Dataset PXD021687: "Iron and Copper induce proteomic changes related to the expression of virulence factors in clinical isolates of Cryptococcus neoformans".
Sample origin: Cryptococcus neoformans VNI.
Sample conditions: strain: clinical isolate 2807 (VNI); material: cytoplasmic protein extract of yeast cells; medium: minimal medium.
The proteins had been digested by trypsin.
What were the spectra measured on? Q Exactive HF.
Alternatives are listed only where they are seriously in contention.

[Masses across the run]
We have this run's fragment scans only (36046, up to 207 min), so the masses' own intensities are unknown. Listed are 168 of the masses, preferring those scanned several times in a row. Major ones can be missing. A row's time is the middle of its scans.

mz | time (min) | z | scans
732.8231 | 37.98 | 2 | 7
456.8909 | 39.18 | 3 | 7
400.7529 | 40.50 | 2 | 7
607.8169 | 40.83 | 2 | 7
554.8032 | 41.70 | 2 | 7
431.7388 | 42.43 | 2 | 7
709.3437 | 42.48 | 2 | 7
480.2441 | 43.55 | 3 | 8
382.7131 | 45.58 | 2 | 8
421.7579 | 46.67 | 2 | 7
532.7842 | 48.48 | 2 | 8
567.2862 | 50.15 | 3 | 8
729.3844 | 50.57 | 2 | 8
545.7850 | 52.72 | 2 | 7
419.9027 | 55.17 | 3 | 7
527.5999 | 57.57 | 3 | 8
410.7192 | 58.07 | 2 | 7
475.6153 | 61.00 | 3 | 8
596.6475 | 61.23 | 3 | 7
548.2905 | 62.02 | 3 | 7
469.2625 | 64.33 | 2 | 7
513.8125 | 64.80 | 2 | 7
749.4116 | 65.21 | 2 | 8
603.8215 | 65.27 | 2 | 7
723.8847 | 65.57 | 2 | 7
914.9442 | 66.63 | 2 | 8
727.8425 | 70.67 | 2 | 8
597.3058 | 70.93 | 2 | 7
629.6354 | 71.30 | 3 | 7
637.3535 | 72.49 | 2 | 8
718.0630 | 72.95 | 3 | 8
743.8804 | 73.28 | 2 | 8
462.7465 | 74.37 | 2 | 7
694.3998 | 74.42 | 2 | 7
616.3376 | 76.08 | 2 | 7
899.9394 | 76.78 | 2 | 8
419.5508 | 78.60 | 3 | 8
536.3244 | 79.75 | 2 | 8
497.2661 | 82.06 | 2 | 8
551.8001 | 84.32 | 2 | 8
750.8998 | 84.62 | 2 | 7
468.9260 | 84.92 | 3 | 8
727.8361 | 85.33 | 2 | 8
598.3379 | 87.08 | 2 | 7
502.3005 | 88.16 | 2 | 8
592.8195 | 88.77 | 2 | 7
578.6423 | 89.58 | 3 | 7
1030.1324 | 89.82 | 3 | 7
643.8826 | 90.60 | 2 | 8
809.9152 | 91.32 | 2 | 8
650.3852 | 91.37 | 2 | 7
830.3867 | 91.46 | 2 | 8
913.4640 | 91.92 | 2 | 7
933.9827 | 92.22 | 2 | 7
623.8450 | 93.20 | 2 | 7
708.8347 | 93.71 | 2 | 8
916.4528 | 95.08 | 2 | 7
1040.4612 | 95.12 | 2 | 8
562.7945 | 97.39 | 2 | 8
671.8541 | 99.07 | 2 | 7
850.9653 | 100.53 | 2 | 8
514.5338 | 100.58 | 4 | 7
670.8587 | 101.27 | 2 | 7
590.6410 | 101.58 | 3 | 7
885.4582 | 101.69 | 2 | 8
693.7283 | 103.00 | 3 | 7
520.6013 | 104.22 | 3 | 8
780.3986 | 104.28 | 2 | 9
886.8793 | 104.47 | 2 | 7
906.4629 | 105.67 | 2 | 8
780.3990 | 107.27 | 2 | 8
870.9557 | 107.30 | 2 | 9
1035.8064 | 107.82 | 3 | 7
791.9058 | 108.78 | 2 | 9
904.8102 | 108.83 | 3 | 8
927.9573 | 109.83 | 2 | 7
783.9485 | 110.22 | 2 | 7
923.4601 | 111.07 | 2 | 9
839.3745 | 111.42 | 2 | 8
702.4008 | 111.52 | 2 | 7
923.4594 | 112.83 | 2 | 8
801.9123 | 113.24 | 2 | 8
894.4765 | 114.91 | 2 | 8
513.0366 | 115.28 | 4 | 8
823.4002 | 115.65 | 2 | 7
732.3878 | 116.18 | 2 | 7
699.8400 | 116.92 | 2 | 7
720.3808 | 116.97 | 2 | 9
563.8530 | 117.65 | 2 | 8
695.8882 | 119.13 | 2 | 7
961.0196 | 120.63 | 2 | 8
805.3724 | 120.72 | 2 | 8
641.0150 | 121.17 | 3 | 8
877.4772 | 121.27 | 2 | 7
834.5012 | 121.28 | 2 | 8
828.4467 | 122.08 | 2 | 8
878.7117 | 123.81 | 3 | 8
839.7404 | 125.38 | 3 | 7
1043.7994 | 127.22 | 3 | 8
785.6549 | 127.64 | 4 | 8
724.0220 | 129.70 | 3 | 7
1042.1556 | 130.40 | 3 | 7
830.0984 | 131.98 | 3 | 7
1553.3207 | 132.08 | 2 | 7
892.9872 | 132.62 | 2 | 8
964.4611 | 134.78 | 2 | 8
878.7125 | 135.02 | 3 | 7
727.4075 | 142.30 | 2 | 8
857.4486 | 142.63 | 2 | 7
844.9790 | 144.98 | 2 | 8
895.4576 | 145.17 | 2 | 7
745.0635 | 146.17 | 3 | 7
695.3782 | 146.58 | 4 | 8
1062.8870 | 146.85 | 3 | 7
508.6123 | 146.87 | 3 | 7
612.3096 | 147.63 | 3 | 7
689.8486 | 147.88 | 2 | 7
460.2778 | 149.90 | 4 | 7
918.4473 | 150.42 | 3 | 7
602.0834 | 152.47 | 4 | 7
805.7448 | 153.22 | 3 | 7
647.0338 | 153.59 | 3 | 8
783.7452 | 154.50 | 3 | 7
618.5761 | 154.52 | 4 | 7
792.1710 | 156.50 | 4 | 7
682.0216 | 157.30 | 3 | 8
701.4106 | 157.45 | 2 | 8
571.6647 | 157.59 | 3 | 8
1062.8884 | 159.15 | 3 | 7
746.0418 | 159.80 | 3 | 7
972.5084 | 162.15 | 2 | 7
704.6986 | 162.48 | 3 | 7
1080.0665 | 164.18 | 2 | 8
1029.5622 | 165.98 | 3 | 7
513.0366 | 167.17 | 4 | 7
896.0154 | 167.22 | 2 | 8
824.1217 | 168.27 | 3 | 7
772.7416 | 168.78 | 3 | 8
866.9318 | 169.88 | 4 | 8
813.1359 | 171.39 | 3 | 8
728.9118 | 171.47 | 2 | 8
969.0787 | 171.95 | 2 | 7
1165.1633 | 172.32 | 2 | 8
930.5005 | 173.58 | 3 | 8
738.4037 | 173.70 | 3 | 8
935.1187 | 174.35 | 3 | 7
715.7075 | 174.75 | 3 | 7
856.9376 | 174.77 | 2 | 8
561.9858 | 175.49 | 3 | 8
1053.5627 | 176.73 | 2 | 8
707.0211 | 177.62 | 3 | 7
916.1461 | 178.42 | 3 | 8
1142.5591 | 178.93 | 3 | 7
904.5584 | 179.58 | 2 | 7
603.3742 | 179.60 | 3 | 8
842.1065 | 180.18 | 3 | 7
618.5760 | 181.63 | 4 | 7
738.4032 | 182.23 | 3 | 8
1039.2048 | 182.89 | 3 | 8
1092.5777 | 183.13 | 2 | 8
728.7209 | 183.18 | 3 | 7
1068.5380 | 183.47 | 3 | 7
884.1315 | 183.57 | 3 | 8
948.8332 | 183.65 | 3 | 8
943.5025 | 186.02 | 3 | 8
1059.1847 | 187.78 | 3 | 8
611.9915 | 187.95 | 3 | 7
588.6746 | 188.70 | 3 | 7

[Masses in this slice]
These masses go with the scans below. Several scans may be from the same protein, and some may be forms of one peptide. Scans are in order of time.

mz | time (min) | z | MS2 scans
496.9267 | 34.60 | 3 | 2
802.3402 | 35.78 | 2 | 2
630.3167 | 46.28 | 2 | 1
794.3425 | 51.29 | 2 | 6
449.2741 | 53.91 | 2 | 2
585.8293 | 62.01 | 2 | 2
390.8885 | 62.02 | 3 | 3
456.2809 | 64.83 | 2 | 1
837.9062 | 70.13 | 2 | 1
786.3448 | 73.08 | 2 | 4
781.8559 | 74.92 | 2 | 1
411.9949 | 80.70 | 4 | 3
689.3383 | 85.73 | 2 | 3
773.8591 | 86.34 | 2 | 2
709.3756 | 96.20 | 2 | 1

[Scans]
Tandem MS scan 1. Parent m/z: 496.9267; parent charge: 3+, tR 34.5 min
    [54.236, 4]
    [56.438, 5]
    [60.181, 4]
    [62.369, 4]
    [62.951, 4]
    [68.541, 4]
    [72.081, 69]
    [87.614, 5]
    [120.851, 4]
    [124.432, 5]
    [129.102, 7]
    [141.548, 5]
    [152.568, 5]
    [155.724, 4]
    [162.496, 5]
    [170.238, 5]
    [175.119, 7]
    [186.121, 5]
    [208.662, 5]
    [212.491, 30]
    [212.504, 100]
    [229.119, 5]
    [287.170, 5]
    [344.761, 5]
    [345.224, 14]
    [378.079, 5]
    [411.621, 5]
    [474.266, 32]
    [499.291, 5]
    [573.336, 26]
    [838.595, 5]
Annotated peaks: 175.119 is y1; 345.224 is y3; 474.266 is y4; 573.336 is y5; 287.170 is b3; 72.081 is immonium V
ID: TKGEAGTGDVVEAVR
Match confidence: 90%
From: pyridoxal 5'-phosphate synthase (glutamine hydrolyzing) (CNAG_06908, J9VNI1)

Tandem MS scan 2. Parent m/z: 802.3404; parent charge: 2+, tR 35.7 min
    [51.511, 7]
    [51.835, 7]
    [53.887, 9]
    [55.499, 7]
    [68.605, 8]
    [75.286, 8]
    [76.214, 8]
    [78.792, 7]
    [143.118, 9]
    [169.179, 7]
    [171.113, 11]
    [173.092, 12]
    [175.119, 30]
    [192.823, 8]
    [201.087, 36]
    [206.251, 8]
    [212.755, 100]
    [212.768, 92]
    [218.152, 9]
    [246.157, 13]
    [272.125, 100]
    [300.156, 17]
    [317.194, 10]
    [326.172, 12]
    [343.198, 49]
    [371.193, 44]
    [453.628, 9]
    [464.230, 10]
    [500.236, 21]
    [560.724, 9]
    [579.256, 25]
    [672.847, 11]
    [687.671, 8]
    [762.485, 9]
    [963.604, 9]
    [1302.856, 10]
Annotated peaks: 175.119 is y1; 246.157 is y2; 317.194 is y3; 464.230 is y4; 579.256 is y5; 201.087 is b2; 272.125 is b3; 371.193 is b4; 500.236 is b5; 173.092 is a2; 343.198 is a4; 143.118 is int. AV-CO; 171.113 is int. AV; 300.156 is int. EAV
ID: AEAVESM[Oxidation]YQDM[Oxidation]AAR
Match confidence: 99%
From: 60S ribosomal protein L20 (CNAG_04726, J9VTC1)

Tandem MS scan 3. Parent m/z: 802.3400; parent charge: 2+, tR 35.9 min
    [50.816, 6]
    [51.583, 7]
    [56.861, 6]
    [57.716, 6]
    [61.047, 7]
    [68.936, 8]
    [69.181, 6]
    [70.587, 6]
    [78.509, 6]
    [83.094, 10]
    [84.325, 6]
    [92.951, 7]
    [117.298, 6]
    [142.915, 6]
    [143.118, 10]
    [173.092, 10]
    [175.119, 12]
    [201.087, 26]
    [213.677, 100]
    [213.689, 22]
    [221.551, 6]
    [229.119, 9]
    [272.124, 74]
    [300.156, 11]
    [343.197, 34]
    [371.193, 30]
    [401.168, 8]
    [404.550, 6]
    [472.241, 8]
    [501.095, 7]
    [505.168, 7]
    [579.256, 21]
The same precursor as scan 2 and at about the same time. The peaks in common include scan 2's b2, b3, b4, y1 and y5.
Annotated peaks: 175.119 is y1; 579.256 is y5; 201.087 is b2; 272.124 is b3; 371.193 is b4; 173.092 is a2; 343.197 is a4; 300.156 is int. EAV
ID: AEAVESM[Oxidation]YQDM[Oxidation]AAR
Match confidence: 90%
From: 60S ribosomal protein L20 (CNAG_04726, J9VTC1)

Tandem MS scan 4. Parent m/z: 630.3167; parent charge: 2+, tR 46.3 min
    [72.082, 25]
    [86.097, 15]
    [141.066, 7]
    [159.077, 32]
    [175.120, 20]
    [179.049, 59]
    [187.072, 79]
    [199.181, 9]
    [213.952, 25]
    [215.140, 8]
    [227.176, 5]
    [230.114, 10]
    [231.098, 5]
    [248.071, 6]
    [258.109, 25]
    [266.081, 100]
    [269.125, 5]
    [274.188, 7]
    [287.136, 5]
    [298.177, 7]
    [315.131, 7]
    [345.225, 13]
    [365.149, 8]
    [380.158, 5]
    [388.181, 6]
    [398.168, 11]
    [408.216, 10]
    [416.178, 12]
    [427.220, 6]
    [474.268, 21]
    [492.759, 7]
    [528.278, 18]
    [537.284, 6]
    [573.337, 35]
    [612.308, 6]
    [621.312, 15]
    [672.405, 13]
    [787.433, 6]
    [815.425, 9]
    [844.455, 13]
Against scan 1, the neutral mass is about 229.14 Da lighter. The peaks in common include that scan's y1, y3, y4 and y5.
Annotated peaks: 175.120 is y1; 274.188 is y2; 345.225 is y3; 474.268 is y4; 573.337 is y5; 672.405 is y6; 787.433 is y7; 844.455 is y8; 537.284 is y11^2; 187.072 is b2; 258.109 is b3; 315.131 is b4; 416.178 is b5; 492.759 is y10-H2O^2; 528.278 is y11-H2O^2; 398.168 is b5-H2O; 159.077 is a2; 230.114 is a3; 287.136 is a4; 388.181 is a5; 621.312 is prec-H2O^2; 72.082 is immonium V
ID: GEAGTGDVVEAVR
Match confidence: 99%
From: pyridoxal 5'-phosphate synthase (glutamine hydrolyzing) (CNAG_06908, J9VNI1)

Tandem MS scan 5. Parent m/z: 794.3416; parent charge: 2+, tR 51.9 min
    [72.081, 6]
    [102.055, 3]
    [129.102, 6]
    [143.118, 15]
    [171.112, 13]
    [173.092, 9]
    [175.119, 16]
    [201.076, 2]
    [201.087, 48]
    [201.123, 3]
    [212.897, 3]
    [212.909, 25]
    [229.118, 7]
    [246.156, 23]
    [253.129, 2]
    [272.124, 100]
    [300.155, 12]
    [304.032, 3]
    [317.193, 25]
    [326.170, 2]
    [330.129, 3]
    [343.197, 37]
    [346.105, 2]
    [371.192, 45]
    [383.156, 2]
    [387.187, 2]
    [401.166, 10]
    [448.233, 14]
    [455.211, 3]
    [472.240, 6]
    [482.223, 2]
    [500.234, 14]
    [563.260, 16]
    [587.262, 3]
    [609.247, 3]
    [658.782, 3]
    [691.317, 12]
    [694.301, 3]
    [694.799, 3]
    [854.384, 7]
Compared with scan 3, the neutral mass is about 16.00 Da lighter. Recurring here: that scan's b2, b3, b4 and y1. Moved by the same mass: that scan's y5 to 563.260.
Annotated peaks: 175.119 is y1; 246.156 is y2; 317.193 is y3; 448.233 is y4; 563.260 is y5; 691.317 is y6; 854.384 is y7; 609.247 is y10^2; 658.782 is y11^2; 694.301 is y12^2; 201.087 is b2; 272.124 is b3; 371.192 is b4; 500.234 is b5; 587.262 is b6; 482.223 is b5-H2O; 173.092 is a2; 343.197 is a4; 472.240 is a5; 143.118 is int. AV-CO; 171.112 is int. AV; 201.123 is int. VE-CO; 229.118 is int. VE; 300.155 is int. EAV; 387.187 is int. AVES; 72.081 is immonium V; 102.055 is immonium E; 694.799 is y12^2 M+1
ID: AEAVESM[Oxidation]YQDMAAR
Match confidence: 99%
From: 60S ribosomal protein L20 (CNAG_04726, J9VTC1)

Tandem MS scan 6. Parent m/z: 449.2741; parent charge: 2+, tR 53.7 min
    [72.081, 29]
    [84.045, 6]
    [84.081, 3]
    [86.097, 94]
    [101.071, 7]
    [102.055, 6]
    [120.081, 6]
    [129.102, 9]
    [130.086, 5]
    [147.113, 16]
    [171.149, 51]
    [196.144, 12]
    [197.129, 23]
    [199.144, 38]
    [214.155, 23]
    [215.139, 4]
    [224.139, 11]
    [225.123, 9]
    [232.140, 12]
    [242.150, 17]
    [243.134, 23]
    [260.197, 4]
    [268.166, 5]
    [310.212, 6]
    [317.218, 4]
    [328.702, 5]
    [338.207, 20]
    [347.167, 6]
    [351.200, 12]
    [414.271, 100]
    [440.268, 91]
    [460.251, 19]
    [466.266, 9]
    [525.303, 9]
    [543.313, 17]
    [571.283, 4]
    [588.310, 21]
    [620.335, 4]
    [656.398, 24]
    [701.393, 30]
Annotated peaks: 147.113 is y1; 260.197 is y2; 317.218 is y3; 414.271 is y4; 543.313 is y5; 656.398 is y6; 328.702 is y6^2; 242.150 is b2; 129.102 is y1-H2O; 130.086 is y1-NH3; 525.303 is y5-H2O; 224.139 is b2-H2O; 225.123 is b2-NH3; 338.207 is b3-NH3; 466.266 is b4-H2O; 620.335 is b6-H2O; 101.071 is a1; 214.155 is a2; 440.268 is prec-H2O^2; 215.139 is int. LE-CO; 243.134 is int. LE; 268.166 is int. PGL; 84.045 is immonium E-H2O; 84.081 is immonium K-NH3; 86.097 is immonium L/I; 102.055 is immonium E
ID: QLLEPGLK
Match confidence: 99%
From: 60S ribosomal protein L20 (CNAG_04726, J9VTC1)

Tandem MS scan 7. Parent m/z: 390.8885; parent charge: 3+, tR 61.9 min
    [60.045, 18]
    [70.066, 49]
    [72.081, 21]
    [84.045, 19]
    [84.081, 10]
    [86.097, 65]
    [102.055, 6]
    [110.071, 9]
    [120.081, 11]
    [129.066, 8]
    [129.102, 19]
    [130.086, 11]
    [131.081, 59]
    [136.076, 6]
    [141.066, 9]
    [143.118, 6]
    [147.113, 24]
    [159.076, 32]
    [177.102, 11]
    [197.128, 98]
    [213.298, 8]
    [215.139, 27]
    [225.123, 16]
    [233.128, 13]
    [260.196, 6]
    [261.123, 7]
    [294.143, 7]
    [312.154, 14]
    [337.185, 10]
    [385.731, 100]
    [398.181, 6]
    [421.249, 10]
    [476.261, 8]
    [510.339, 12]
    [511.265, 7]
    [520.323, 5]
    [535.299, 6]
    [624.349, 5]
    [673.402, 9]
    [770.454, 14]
Annotated peaks: 147.113 is y1; 260.196 is y2; 510.339 is y4; 673.402 is y5; 770.454 is y6; 385.731 is y6^2; 421.249 is y7^2; 129.102 is y1-H2O; 130.086 is y1-NH3; 225.123 is b2-H2O; 312.154 is b3-H2O; 102.055 is a1; 215.139 is a2; 131.081 is int. SA-CO; 141.066 is int. SA-H2O; 159.076 is int. SA; 233.128 is int. PY-CO; 261.123 is int. PY; 398.181 is int. PYH; 511.265 is int. PYHL; 624.349 is int. PYHLL; 60.045 is immonium S; 70.066 is immonium P; 84.045 is immonium E-H2O; 84.081 is immonium K-NH3; 86.097 is immonium L/I; 110.071 is immonium H; 136.076 is immonium Y
ID: ELSAPYHLLK
Match confidence: 99%
From: pyridoxal 5'-phosphate synthase (glutamine hydrolyzing) (CNAG_06908, J9VNI1)

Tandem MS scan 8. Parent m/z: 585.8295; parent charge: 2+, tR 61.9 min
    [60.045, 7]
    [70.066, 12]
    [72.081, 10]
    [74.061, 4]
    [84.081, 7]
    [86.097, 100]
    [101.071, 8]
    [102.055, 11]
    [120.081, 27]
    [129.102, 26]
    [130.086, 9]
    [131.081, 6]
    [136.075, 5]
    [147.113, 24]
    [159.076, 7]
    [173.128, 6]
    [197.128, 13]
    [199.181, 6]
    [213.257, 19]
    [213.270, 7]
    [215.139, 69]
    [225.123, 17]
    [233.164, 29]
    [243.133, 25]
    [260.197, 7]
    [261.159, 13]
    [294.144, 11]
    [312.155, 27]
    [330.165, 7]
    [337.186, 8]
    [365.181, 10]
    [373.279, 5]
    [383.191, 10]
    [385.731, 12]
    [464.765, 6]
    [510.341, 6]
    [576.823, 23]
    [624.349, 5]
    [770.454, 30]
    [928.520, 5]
The same neutral mass as scan 7, in a different charge state and at about the same time. Recurring here: scan 7's y1, y2, y4, y6 and y6^2.
Annotated peaks: 147.113 is y1; 260.197 is y2; 373.279 is y3; 510.341 is y4; 770.454 is y6; 385.731 is y6^2; 928.520 is y8; 464.765 is y8^2; 243.133 is b2; 330.165 is b3; 129.102 is y1-H2O; 130.086 is y1-NH3; 225.123 is b2-H2O; 312.155 is b3-H2O; 383.191 is b4-H2O; 102.055 is a1; 215.139 is a2; 576.823 is prec-H2O^2; 131.081 is int. SA-CO; 159.076 is int. SA; 624.349 is int. PYHLL; 60.045 is immonium S; 70.066 is immonium P; 84.081 is immonium K-NH3; 86.097 is immonium L/I; 136.075 is immonium Y
ID: ELSAPYHLLK
Match confidence: 99%
From: pyridoxal 5'-phosphate synthase (glutamine hydrolyzing) (CNAG_06908, J9VNI1)

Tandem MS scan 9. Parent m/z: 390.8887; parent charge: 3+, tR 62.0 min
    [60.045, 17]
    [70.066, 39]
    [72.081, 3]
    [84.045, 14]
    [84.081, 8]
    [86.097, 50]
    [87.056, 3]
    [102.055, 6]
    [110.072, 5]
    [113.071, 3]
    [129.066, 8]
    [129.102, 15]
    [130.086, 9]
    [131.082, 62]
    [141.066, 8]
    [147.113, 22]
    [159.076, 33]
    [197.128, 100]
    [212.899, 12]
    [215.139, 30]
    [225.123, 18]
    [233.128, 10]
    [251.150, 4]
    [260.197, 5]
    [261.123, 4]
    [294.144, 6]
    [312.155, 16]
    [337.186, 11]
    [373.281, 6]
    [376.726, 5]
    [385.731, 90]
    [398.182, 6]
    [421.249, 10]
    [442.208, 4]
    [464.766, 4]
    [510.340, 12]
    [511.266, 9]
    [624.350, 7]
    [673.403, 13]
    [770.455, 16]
The same neutral mass as scan 8, at another charge and at about the same time. Recurring here: scan 8's y1, y2, y3, y4, y6, y6^2 and y8^2.
Annotated peaks: 147.113 is y1; 260.197 is y2; 373.281 is y3; 510.340 is y4; 673.403 is y5; 770.455 is y6; 385.731 is y6^2; 421.249 is y7^2; 464.766 is y8^2; 129.102 is y1-H2O; 130.086 is y1-NH3; 225.123 is b2-H2O; 312.155 is b3-H2O; 102.055 is a1; 215.139 is a2; 131.082 is int. SA-CO; 141.066 is int. SA-H2O; 159.076 is int. SA; 233.128 is int. PY-CO; 251.150 is int. HL; 261.123 is int. PY; 398.182 is int. PYH; 511.266 is int. PYHL; 624.350 is int. PYHLL; 60.045 is immonium S; 70.066 is immonium P; 84.045 is immonium E-H2O; 84.081 is immonium K-NH3; 86.097 is immonium L/I; 110.072 is immonium H
ID: ELSAPYHLLK
Match confidence: 99%
From: pyridoxal 5'-phosphate synthase (glutamine hydrolyzing) (CNAG_06908, J9VNI1)

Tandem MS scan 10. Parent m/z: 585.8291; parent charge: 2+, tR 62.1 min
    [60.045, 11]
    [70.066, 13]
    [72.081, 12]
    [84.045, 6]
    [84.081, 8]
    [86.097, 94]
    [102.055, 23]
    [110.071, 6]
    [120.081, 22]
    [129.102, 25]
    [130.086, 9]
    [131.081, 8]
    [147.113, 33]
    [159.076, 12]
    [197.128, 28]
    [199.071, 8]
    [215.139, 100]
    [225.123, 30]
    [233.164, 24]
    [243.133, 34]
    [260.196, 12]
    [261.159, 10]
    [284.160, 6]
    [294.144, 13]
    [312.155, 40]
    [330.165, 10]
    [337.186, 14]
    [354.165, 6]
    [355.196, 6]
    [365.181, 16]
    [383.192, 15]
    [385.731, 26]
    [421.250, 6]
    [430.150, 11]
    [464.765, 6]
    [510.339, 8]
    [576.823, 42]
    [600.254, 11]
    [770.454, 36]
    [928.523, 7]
Same neutral mass as scan 7, at another charge and at about the same time. Recurring here: scan 7's y1, y2, y4, y6, y6^2 and y7^2.
Annotated peaks: 147.113 is y1; 260.196 is y2; 510.339 is y4; 770.454 is y6; 385.731 is y6^2; 421.250 is y7^2; 928.523 is y8; 464.765 is y8^2; 243.133 is b2; 330.165 is b3; 129.102 is y1-H2O; 130.086 is y1-NH3; 225.123 is b2-H2O; 312.155 is b3-H2O; 383.192 is b4-H2O; 102.055 is a1; 215.139 is a2; 576.823 is prec-H2O^2; 131.081 is int. SA-CO; 159.076 is int. SA; 60.045 is immonium S; 70.066 is immonium P; 84.045 is immonium E-H2O; 84.081 is immonium K-NH3; 86.097 is immonium L/I; 110.071 is immonium H
ID: ELSAPYHLLK
Match confidence: 99%
From: pyridoxal 5'-phosphate synthase (glutamine hydrolyzing) (CNAG_06908, J9VNI1)

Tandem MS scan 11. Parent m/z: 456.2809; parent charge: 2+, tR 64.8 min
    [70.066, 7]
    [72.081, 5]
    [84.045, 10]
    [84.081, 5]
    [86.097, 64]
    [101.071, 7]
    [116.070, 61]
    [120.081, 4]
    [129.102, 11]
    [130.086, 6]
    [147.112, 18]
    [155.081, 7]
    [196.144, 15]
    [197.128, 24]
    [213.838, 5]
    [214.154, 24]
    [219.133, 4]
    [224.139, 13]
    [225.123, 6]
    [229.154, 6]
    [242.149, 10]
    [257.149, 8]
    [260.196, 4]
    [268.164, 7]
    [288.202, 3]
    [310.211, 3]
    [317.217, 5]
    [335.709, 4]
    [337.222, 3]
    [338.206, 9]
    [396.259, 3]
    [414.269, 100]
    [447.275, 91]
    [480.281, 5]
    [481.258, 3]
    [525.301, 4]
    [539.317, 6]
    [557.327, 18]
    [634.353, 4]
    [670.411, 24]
Compared with scan 6, this peptide measures about 14.01 Da heavier. The peaks in common include that scan's b2, y1, y2, y3 and y4. Moved by the same mass, divided by the ion's charge: scan 6's y5 to 557.327, y6 to 670.411, y6^2 to 335.709.
Annotated peaks: 147.112 is y1; 260.196 is y2; 317.217 is y3; 414.269 is y4; 557.327 is y5; 670.411 is y6; 335.709 is y6^2; 242.149 is b2; 129.102 is y1-H2O; 130.086 is y1-NH3; 396.259 is y4-H2O; 539.317 is y5-H2O; 224.139 is b2-H2O; 225.123 is b2-NH3; 337.222 is b3-H2O; 338.206 is b3-NH3; 480.281 is b4-H2O; 634.353 is b6-H2O; 101.071 is a1; 214.154 is a2; 447.275 is prec-H2O^2; 155.081 is int. PG; 229.154 is int. LE[Methyl]-CO; 257.149 is int. LE[Methyl]; 268.164 is int. PGL; 70.066 is immonium P; 84.045 is immonium Q-NH3; 84.081 is immonium K-NH3; 86.097 is immonium L/I
ID: QLLE[Methyl]PGLK
Match confidence: 90%
From: 60S ribosomal protein L20 (CNAG_04726, J9VTC1)

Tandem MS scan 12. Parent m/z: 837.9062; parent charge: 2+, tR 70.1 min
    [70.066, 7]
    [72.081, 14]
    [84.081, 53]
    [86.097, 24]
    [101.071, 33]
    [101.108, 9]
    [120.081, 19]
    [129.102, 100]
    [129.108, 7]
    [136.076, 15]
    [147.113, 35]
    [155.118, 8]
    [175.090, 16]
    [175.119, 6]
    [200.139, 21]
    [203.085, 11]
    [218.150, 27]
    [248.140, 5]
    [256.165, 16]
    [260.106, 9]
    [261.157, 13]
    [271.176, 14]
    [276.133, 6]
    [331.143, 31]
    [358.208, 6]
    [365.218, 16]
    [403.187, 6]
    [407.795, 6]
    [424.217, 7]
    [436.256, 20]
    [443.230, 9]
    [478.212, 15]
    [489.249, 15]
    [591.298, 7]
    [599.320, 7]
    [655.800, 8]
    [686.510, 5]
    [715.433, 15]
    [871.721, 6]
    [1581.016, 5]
Annotated peaks: 147.113 is y1; 218.150 is y2; 365.218 is y3; 436.256 is y4; 599.320 is y5; 200.139 is b2; 271.176 is b3; 358.208 is b4; 489.249 is b5; 655.800 is b12^2; 129.102 is y1-H2O; 101.108 is a1; 84.081 is immonium K-NH3; 86.097 is immonium L/I; 120.081 is immonium F; 136.076 is immonium Y
ID: KAASMTDEELYAFAK
Match confidence: 99%
From: pyridoxal 5'-phosphate synthase (glutamine hydrolyzing) (CNAG_06908, J9VNI1)

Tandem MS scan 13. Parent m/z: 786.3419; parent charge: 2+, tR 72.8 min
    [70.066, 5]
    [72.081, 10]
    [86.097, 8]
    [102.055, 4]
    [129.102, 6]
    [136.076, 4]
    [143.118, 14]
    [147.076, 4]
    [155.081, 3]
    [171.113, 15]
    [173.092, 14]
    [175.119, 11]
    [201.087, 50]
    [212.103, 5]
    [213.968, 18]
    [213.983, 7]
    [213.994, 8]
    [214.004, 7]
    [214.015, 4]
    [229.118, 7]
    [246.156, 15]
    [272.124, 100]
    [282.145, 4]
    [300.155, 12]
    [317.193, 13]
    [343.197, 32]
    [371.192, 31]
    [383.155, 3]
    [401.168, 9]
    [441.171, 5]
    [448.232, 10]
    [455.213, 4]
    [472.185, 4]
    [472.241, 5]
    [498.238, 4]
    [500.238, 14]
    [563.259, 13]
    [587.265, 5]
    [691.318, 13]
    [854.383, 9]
Compared with scan 5, this peptide measures about 16.00 Da lighter. Shared peaks include that scan's b6, y1, y2, y3, y4, y5, y6 and y7.
Annotated peaks: 175.119 is y1; 246.156 is y2; 317.193 is y3; 448.232 is y4; 563.259 is y5; 691.318 is y6; 854.383 is y7; 201.087 is b2; 272.124 is b3; 371.192 is b4; 500.238 is b5; 587.265 is b6; 173.092 is a2; 343.197 is a4; 472.241 is a5; 143.118 is int. AV-CO; 171.113 is int. AV; 229.118 is int. VE; 282.145 is int. EAV-H2O; 300.155 is int. EAV; 72.081 is immonium V; 102.055 is immonium E; 136.076 is immonium Y
ID: AEAVESMYQDMAAR
Match confidence: 99%
From: 60S ribosomal protein L20 (CNAG_04726, J9VTC1)

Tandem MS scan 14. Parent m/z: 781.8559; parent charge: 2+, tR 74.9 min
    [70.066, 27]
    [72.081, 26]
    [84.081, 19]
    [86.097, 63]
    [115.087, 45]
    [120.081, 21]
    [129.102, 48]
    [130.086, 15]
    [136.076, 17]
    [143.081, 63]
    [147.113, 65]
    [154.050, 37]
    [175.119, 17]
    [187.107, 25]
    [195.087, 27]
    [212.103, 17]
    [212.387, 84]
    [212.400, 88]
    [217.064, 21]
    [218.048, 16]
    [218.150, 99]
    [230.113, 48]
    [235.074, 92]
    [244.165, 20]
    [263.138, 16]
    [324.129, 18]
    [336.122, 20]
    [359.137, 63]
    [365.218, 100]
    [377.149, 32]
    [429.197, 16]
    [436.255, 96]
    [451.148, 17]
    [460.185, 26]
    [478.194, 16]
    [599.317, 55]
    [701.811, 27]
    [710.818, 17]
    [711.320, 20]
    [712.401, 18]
Compared with scan 12, the neutral mass is about 112.10 Da lighter. The peaks in common include that scan's y1, y2, y3, y4 and y5. Moved by the same mass: that scan's b5 to 377.149 (b4 here).
Annotated peaks: 147.113 is y1; 218.150 is y2; 365.218 is y3; 436.255 is y4; 599.317 is y5; 712.401 is y6; 710.818 is y12^2; 143.081 is b2; 230.113 is b3; 377.149 is b4; 478.194 is b5; 129.102 is y1-H2O; 130.086 is y1-NH3; 701.811 is y12-H2O^2; 212.103 is b3-H2O; 359.137 is b4-H2O; 460.185 is b5-H2O; 115.087 is a2; 217.064 is int. SM[Oxidation]-H2O; 235.074 is int. SM[Oxidation]; 336.122 is int. SM[Oxidation]T; 451.148 is int. SM[Oxidation]TD; 84.081 is immonium K-NH3; 86.097 is immonium L/I; 120.081 is immonium F; 136.076 is immonium Y; 711.320 is y12^2 M+1
ID: AASM[Oxidation]TDEELYAFAK
Match confidence: 99%
From: pyridoxal 5'-phosphate synthase (glutamine hydrolyzing) (CNAG_06908, J9VNI1)

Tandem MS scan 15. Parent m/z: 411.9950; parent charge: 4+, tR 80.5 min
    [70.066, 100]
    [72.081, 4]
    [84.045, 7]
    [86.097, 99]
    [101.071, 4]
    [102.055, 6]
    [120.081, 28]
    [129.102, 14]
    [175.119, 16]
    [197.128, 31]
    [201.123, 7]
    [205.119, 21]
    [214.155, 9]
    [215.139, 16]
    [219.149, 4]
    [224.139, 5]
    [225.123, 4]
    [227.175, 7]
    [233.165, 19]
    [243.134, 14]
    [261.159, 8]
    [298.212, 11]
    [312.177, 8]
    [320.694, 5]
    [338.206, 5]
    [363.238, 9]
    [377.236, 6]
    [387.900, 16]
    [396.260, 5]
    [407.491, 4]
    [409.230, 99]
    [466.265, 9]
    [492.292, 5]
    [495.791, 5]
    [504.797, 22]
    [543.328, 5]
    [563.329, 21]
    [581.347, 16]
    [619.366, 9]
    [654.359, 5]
Annotated peaks: 175.119 is y1; 312.177 is y2; 409.230 is y3; 205.119 is y3^2; 619.366 is y5; 581.347 is y10^2; 387.900 is y10^3; 224.139 is b2-H2O; 225.123 is b2-NH3; 338.206 is b3-NH3; 466.265 is b4-H2O; 504.797 is b9-H2O^2; 101.071 is a1; 214.155 is a2; 407.491 is prec-H2O^4; 215.139 is int. LE-CO; 227.175 is int. LL; 243.134 is int. LE; 396.260 is int. PGLK; 543.328 is int. PGLKF; 70.066 is immonium P; 84.045 is immonium E-H2O; 86.097 is immonium L/I; 102.055 is immonium E; 120.081 is immonium F
ID: QLLEPGLKFPLPHR
Match confidence: 90%
From: 60S ribosomal protein L20 (CNAG_04726, J9VTC1)

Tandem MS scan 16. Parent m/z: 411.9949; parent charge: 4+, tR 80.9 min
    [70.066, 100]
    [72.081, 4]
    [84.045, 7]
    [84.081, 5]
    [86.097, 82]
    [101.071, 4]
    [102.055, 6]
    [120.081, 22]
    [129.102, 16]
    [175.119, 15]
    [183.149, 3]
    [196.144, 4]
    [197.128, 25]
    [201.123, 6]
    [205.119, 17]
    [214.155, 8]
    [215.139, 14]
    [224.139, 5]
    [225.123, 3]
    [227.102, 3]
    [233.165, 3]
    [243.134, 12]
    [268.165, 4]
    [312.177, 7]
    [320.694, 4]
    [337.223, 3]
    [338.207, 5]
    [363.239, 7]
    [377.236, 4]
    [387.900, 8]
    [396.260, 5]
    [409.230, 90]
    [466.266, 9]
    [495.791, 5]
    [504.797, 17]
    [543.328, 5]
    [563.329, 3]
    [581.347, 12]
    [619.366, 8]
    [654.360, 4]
Same precursor as scan 15 and at about the same time. Shared peaks include that scan's y1, y2, y3, y3^2, y5, y10^2 and y10^3.
Annotated peaks: 175.119 is y1; 312.177 is y2; 409.230 is y3; 205.119 is y3^2; 619.366 is y5; 581.347 is y10^2; 387.900 is y10^3; 224.139 is b2-H2O; 225.123 is b2-NH3; 337.223 is b3-H2O; 338.207 is b3-NH3; 466.266 is b4-H2O; 504.797 is b9-H2O^2; 101.071 is a1; 214.155 is a2; 215.139 is int. LE-CO; 227.102 is int. EP; 243.134 is int. LE; 268.165 is int. PGL; 396.260 is int. PGLK; 543.328 is int. PGLKF; 70.066 is immonium P; 84.045 is immonium E-H2O; 84.081 is immonium K-NH3; 86.097 is immonium L/I; 102.055 is immonium E; 120.081 is immonium F
ID: QLLEPGLKFPLPHR
Match confidence: 90%
From: 60S ribosomal protein L20 (CNAG_04726, J9VTC1)

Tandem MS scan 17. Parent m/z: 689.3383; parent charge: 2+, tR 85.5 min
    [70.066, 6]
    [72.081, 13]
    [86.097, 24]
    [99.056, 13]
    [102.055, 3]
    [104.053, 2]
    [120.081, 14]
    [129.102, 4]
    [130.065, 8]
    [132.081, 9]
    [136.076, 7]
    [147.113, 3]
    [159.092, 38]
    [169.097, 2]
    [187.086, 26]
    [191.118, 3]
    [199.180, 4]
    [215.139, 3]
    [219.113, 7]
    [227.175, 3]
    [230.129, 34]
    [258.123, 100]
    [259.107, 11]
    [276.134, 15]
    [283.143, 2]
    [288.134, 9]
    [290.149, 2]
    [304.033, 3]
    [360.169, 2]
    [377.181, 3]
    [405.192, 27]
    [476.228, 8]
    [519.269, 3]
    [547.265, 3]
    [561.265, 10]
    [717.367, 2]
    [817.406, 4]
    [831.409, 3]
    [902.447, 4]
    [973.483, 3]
Annotated peaks: 276.134 is y2; 377.181 is y3; 561.265 is y5; 717.367 is y6; 831.409 is y7; 902.447 is y8; 973.483 is y9; 258.123 is b2; 405.192 is b3; 476.228 is b4; 547.265 is b5; 817.406 is b7; 230.129 is a2; 519.269 is a5; 191.118 is int. FA-CO; 219.113 is int. FA; 288.134 is int. TW; 290.149 is int. FAA; 70.066 is immonium P; 120.081 is immonium F; 159.092 is immonium W
ID: AWFAANRPSTWA
Match confidence: 99%
From: 60S ribosomal protein L20 (CNAG_04726, J9VTC1)

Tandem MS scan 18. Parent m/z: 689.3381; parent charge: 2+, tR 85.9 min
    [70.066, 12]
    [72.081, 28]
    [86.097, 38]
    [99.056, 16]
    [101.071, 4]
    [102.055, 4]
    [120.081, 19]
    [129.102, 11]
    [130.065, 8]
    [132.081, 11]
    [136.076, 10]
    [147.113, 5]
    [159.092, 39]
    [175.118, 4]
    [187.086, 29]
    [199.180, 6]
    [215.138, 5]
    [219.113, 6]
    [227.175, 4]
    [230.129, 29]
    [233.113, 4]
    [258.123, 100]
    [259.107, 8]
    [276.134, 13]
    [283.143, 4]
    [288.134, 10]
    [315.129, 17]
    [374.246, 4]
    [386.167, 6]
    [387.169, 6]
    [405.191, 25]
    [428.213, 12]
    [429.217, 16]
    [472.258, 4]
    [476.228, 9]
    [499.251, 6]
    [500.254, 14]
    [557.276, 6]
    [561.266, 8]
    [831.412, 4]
The same precursor as scan 17 and at about the same time. Shared peaks include scan 17's b2, b3, b4, y2, y5 and y7.
Annotated peaks: 276.134 is y2; 561.266 is y5; 831.412 is y7; 258.123 is b2; 405.191 is b3; 476.228 is b4; 230.129 is a2; 219.113 is int. FA; 288.134 is int. TW; 70.066 is immonium P; 120.081 is immonium F; 159.092 is immonium W
ID: AWFAANRPSTWA
Match confidence: 99%
From: 60S ribosomal protein L20 (CNAG_04726, J9VTC1)

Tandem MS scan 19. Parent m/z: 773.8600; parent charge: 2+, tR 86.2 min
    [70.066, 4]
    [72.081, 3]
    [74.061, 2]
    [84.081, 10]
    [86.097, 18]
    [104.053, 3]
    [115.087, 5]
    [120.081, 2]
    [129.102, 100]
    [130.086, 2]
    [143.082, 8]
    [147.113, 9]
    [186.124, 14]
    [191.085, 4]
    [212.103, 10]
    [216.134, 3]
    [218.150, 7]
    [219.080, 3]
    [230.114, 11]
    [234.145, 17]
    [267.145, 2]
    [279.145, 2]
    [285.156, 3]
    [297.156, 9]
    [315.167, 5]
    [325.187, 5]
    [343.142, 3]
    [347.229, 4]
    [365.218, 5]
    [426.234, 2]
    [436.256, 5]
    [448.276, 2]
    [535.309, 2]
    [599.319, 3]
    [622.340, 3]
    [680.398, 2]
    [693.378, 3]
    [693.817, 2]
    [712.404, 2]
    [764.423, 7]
Against scan 14, the neutral mass is about 15.99 Da lighter. Recurring here: scan 14's b2, b3, y1, y2, y3, y4, y5 and y6.
Annotated peaks: 147.113 is y1; 218.150 is y2; 365.218 is y3; 436.256 is y4; 599.319 is y5; 712.404 is y6; 143.082 is b2; 230.114 is b3; 129.102 is y1-H2O; 130.086 is y1-NH3; 693.817 is y12-H2O^2; 212.103 is b3-H2O; 343.142 is b4-H2O; 115.087 is a2; 74.061 is immonium T; 84.081 is immonium K-NH3; 86.097 is immonium L/I; 104.053 is immonium M; 120.081 is immonium F
ID: AASMTDEELYAFAK
Match confidence: 99%
From: pyridoxal 5'-phosphate synthase (glutamine hydrolyzing) (CNAG_06908, J9VNI1)

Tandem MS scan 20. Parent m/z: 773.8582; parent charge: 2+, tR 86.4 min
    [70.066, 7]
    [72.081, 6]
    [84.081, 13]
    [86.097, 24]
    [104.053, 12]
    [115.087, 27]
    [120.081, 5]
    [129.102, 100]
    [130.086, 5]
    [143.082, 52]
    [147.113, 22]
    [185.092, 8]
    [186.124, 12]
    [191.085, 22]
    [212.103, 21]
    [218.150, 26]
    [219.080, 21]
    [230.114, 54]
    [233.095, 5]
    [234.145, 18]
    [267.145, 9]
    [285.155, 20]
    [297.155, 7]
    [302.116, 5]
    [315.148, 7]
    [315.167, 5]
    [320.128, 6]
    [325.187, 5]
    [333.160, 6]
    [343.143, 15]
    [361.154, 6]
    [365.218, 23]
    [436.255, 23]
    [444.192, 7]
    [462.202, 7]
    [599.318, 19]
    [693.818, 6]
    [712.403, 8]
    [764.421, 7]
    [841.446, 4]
Same precursor as scan 19 and at about the same time. The peaks in common include that scan's b2, b3, y1, y2, y3, y4, y5 and y6.
Annotated peaks: 147.113 is y1; 218.150 is y2; 365.218 is y3; 436.255 is y4; 599.318 is y5; 712.403 is y6; 841.446 is y7; 143.082 is b2; 230.114 is b3; 361.154 is b4; 462.202 is b5; 129.102 is y1-H2O; 130.086 is y1-NH3; 693.818 is y12-H2O^2; 212.103 is b3-H2O; 343.143 is b4-H2O; 444.192 is b5-H2O; 115.087 is a2; 333.160 is a4; 191.085 is int. SM-CO; 219.080 is int. SM; 233.095 is int. MT; 302.116 is int. SMT-H2O; 320.128 is int. SMT; 84.081 is immonium K-NH3; 86.097 is immonium L/I; 104.053 is immonium M; 120.081 is immonium F
ID: AASMTDEELYAFAK
Match confidence: 99%
From: pyridoxal 5'-phosphate synthase (glutamine hydrolyzing) (CNAG_06908, J9VNI1)

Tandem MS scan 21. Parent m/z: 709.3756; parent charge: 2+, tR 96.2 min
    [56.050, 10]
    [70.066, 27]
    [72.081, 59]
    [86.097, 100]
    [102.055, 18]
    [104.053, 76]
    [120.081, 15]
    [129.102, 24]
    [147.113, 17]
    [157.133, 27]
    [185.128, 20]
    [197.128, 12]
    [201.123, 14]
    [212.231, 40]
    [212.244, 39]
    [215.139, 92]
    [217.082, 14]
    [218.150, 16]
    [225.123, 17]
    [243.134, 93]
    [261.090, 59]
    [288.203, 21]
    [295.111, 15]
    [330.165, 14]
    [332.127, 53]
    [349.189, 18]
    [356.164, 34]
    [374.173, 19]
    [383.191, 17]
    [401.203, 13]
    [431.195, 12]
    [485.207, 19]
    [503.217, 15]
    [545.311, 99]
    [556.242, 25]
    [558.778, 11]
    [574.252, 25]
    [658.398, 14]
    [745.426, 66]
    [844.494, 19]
Annotated peaks: 147.113 is y1; 218.150 is y2; 349.189 is y3; 545.311 is y5; 658.398 is y6; 745.426 is y7; 844.494 is y8; 243.134 is b2; 374.173 is b3; 503.217 is b4; 574.252 is b5; 129.102 is y1-H2O; 201.123 is y2-NH3; 225.123 is b2-H2O; 356.164 is b3-H2O; 485.207 is b4-H2O; 556.242 is b5-H2O; 102.055 is a1; 215.139 is a2; 197.128 is int. PV; 261.090 is int. ME; 332.127 is int. MEA; 431.195 is int. MEAV; 70.066 is immonium P; 72.081 is immonium V; 86.097 is immonium L/I; 104.053 is immonium M
ID: EIMEAVSIPVMAK
Match confidence: 99%
From: pyridoxal 5'-phosphate synthase (glutamine hydrolyzing) (CNAG_06908, J9VNI1)

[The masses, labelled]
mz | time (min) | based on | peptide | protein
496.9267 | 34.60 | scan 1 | TKGEAGTGDVVEAVR | pyridoxal 5'-phosphate synthase (glutamine hydrolyzing) (J9VNI1)
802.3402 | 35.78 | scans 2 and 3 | AEAVESM[Oxidation]YQDM[Oxidation]AAR | 60S ribosomal protein L20 (J9VTC1)
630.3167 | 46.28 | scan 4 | GEAGTGDVVEAVR | pyridoxal 5'-phosphate synthase (glutamine hydrolyzing) (J9VNI1)
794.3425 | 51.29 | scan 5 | AEAVESM[Oxidation]YQDMAAR | 60S ribosomal protein L20 (J9VTC1)
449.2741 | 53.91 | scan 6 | QLLEPGLK | 60S ribosomal protein L20 (J9VTC1)
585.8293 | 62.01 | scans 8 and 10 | ELSAPYHLLK | pyridoxal 5'-phosphate synthase (glutamine hydrolyzing) (J9VNI1)
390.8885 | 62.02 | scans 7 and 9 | ELSAPYHLLK | pyridoxal 5'-phosphate synthase (glutamine hydrolyzing) (J9VNI1)
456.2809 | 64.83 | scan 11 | QLLE[Methyl]PGLK | 60S ribosomal protein L20 (J9VTC1)
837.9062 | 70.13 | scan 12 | KAASMTDEELYAFAK | pyridoxal 5'-phosphate synthase (glutamine hydrolyzing) (J9VNI1)
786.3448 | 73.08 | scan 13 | AEAVESMYQDMAAR | 60S ribosomal protein L20 (J9VTC1)
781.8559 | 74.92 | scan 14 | AASM[Oxidation]TDEELYAFAK | pyridoxal 5'-phosphate synthase (glutamine hydrolyzing) (J9VNI1)
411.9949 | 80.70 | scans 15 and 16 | QLLEPGLKFPLPHR | 60S ribosomal protein L20 (J9VTC1)
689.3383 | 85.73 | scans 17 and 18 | AWFAANRPSTWA | 60S ribosomal protein L20 (J9VTC1)
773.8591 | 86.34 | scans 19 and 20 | AASMTDEELYAFAK | pyridoxal 5'-phosphate synthase (glutamine hydrolyzing) (J9VNI1)
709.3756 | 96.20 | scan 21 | EIMEAVSIPVMAK | pyridoxal 5'-phosphate synthase (glutamine hydrolyzing) (J9VNI1)

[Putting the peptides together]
- Scans 1, 4, 7, 8, 9, 10, 12, 14, 19, 20 and 21: 6 peptides of pyridoxal 5'-phosphate synthase (glutamine hydrolyzing) (CNAG_06908, J9VNI1). These scans cover residues 109-121, 188-202 and 213-237 of its 337 residues.
- Scans 2, 3, 5, 6, 11, 13, 15, 16, 17 and 18: 4 peptides of 60S ribosomal protein L20 (CNAG_04726, J9VTC1). These scans cover residues 100-113, 142-155 and 161-172 of its 172 residues.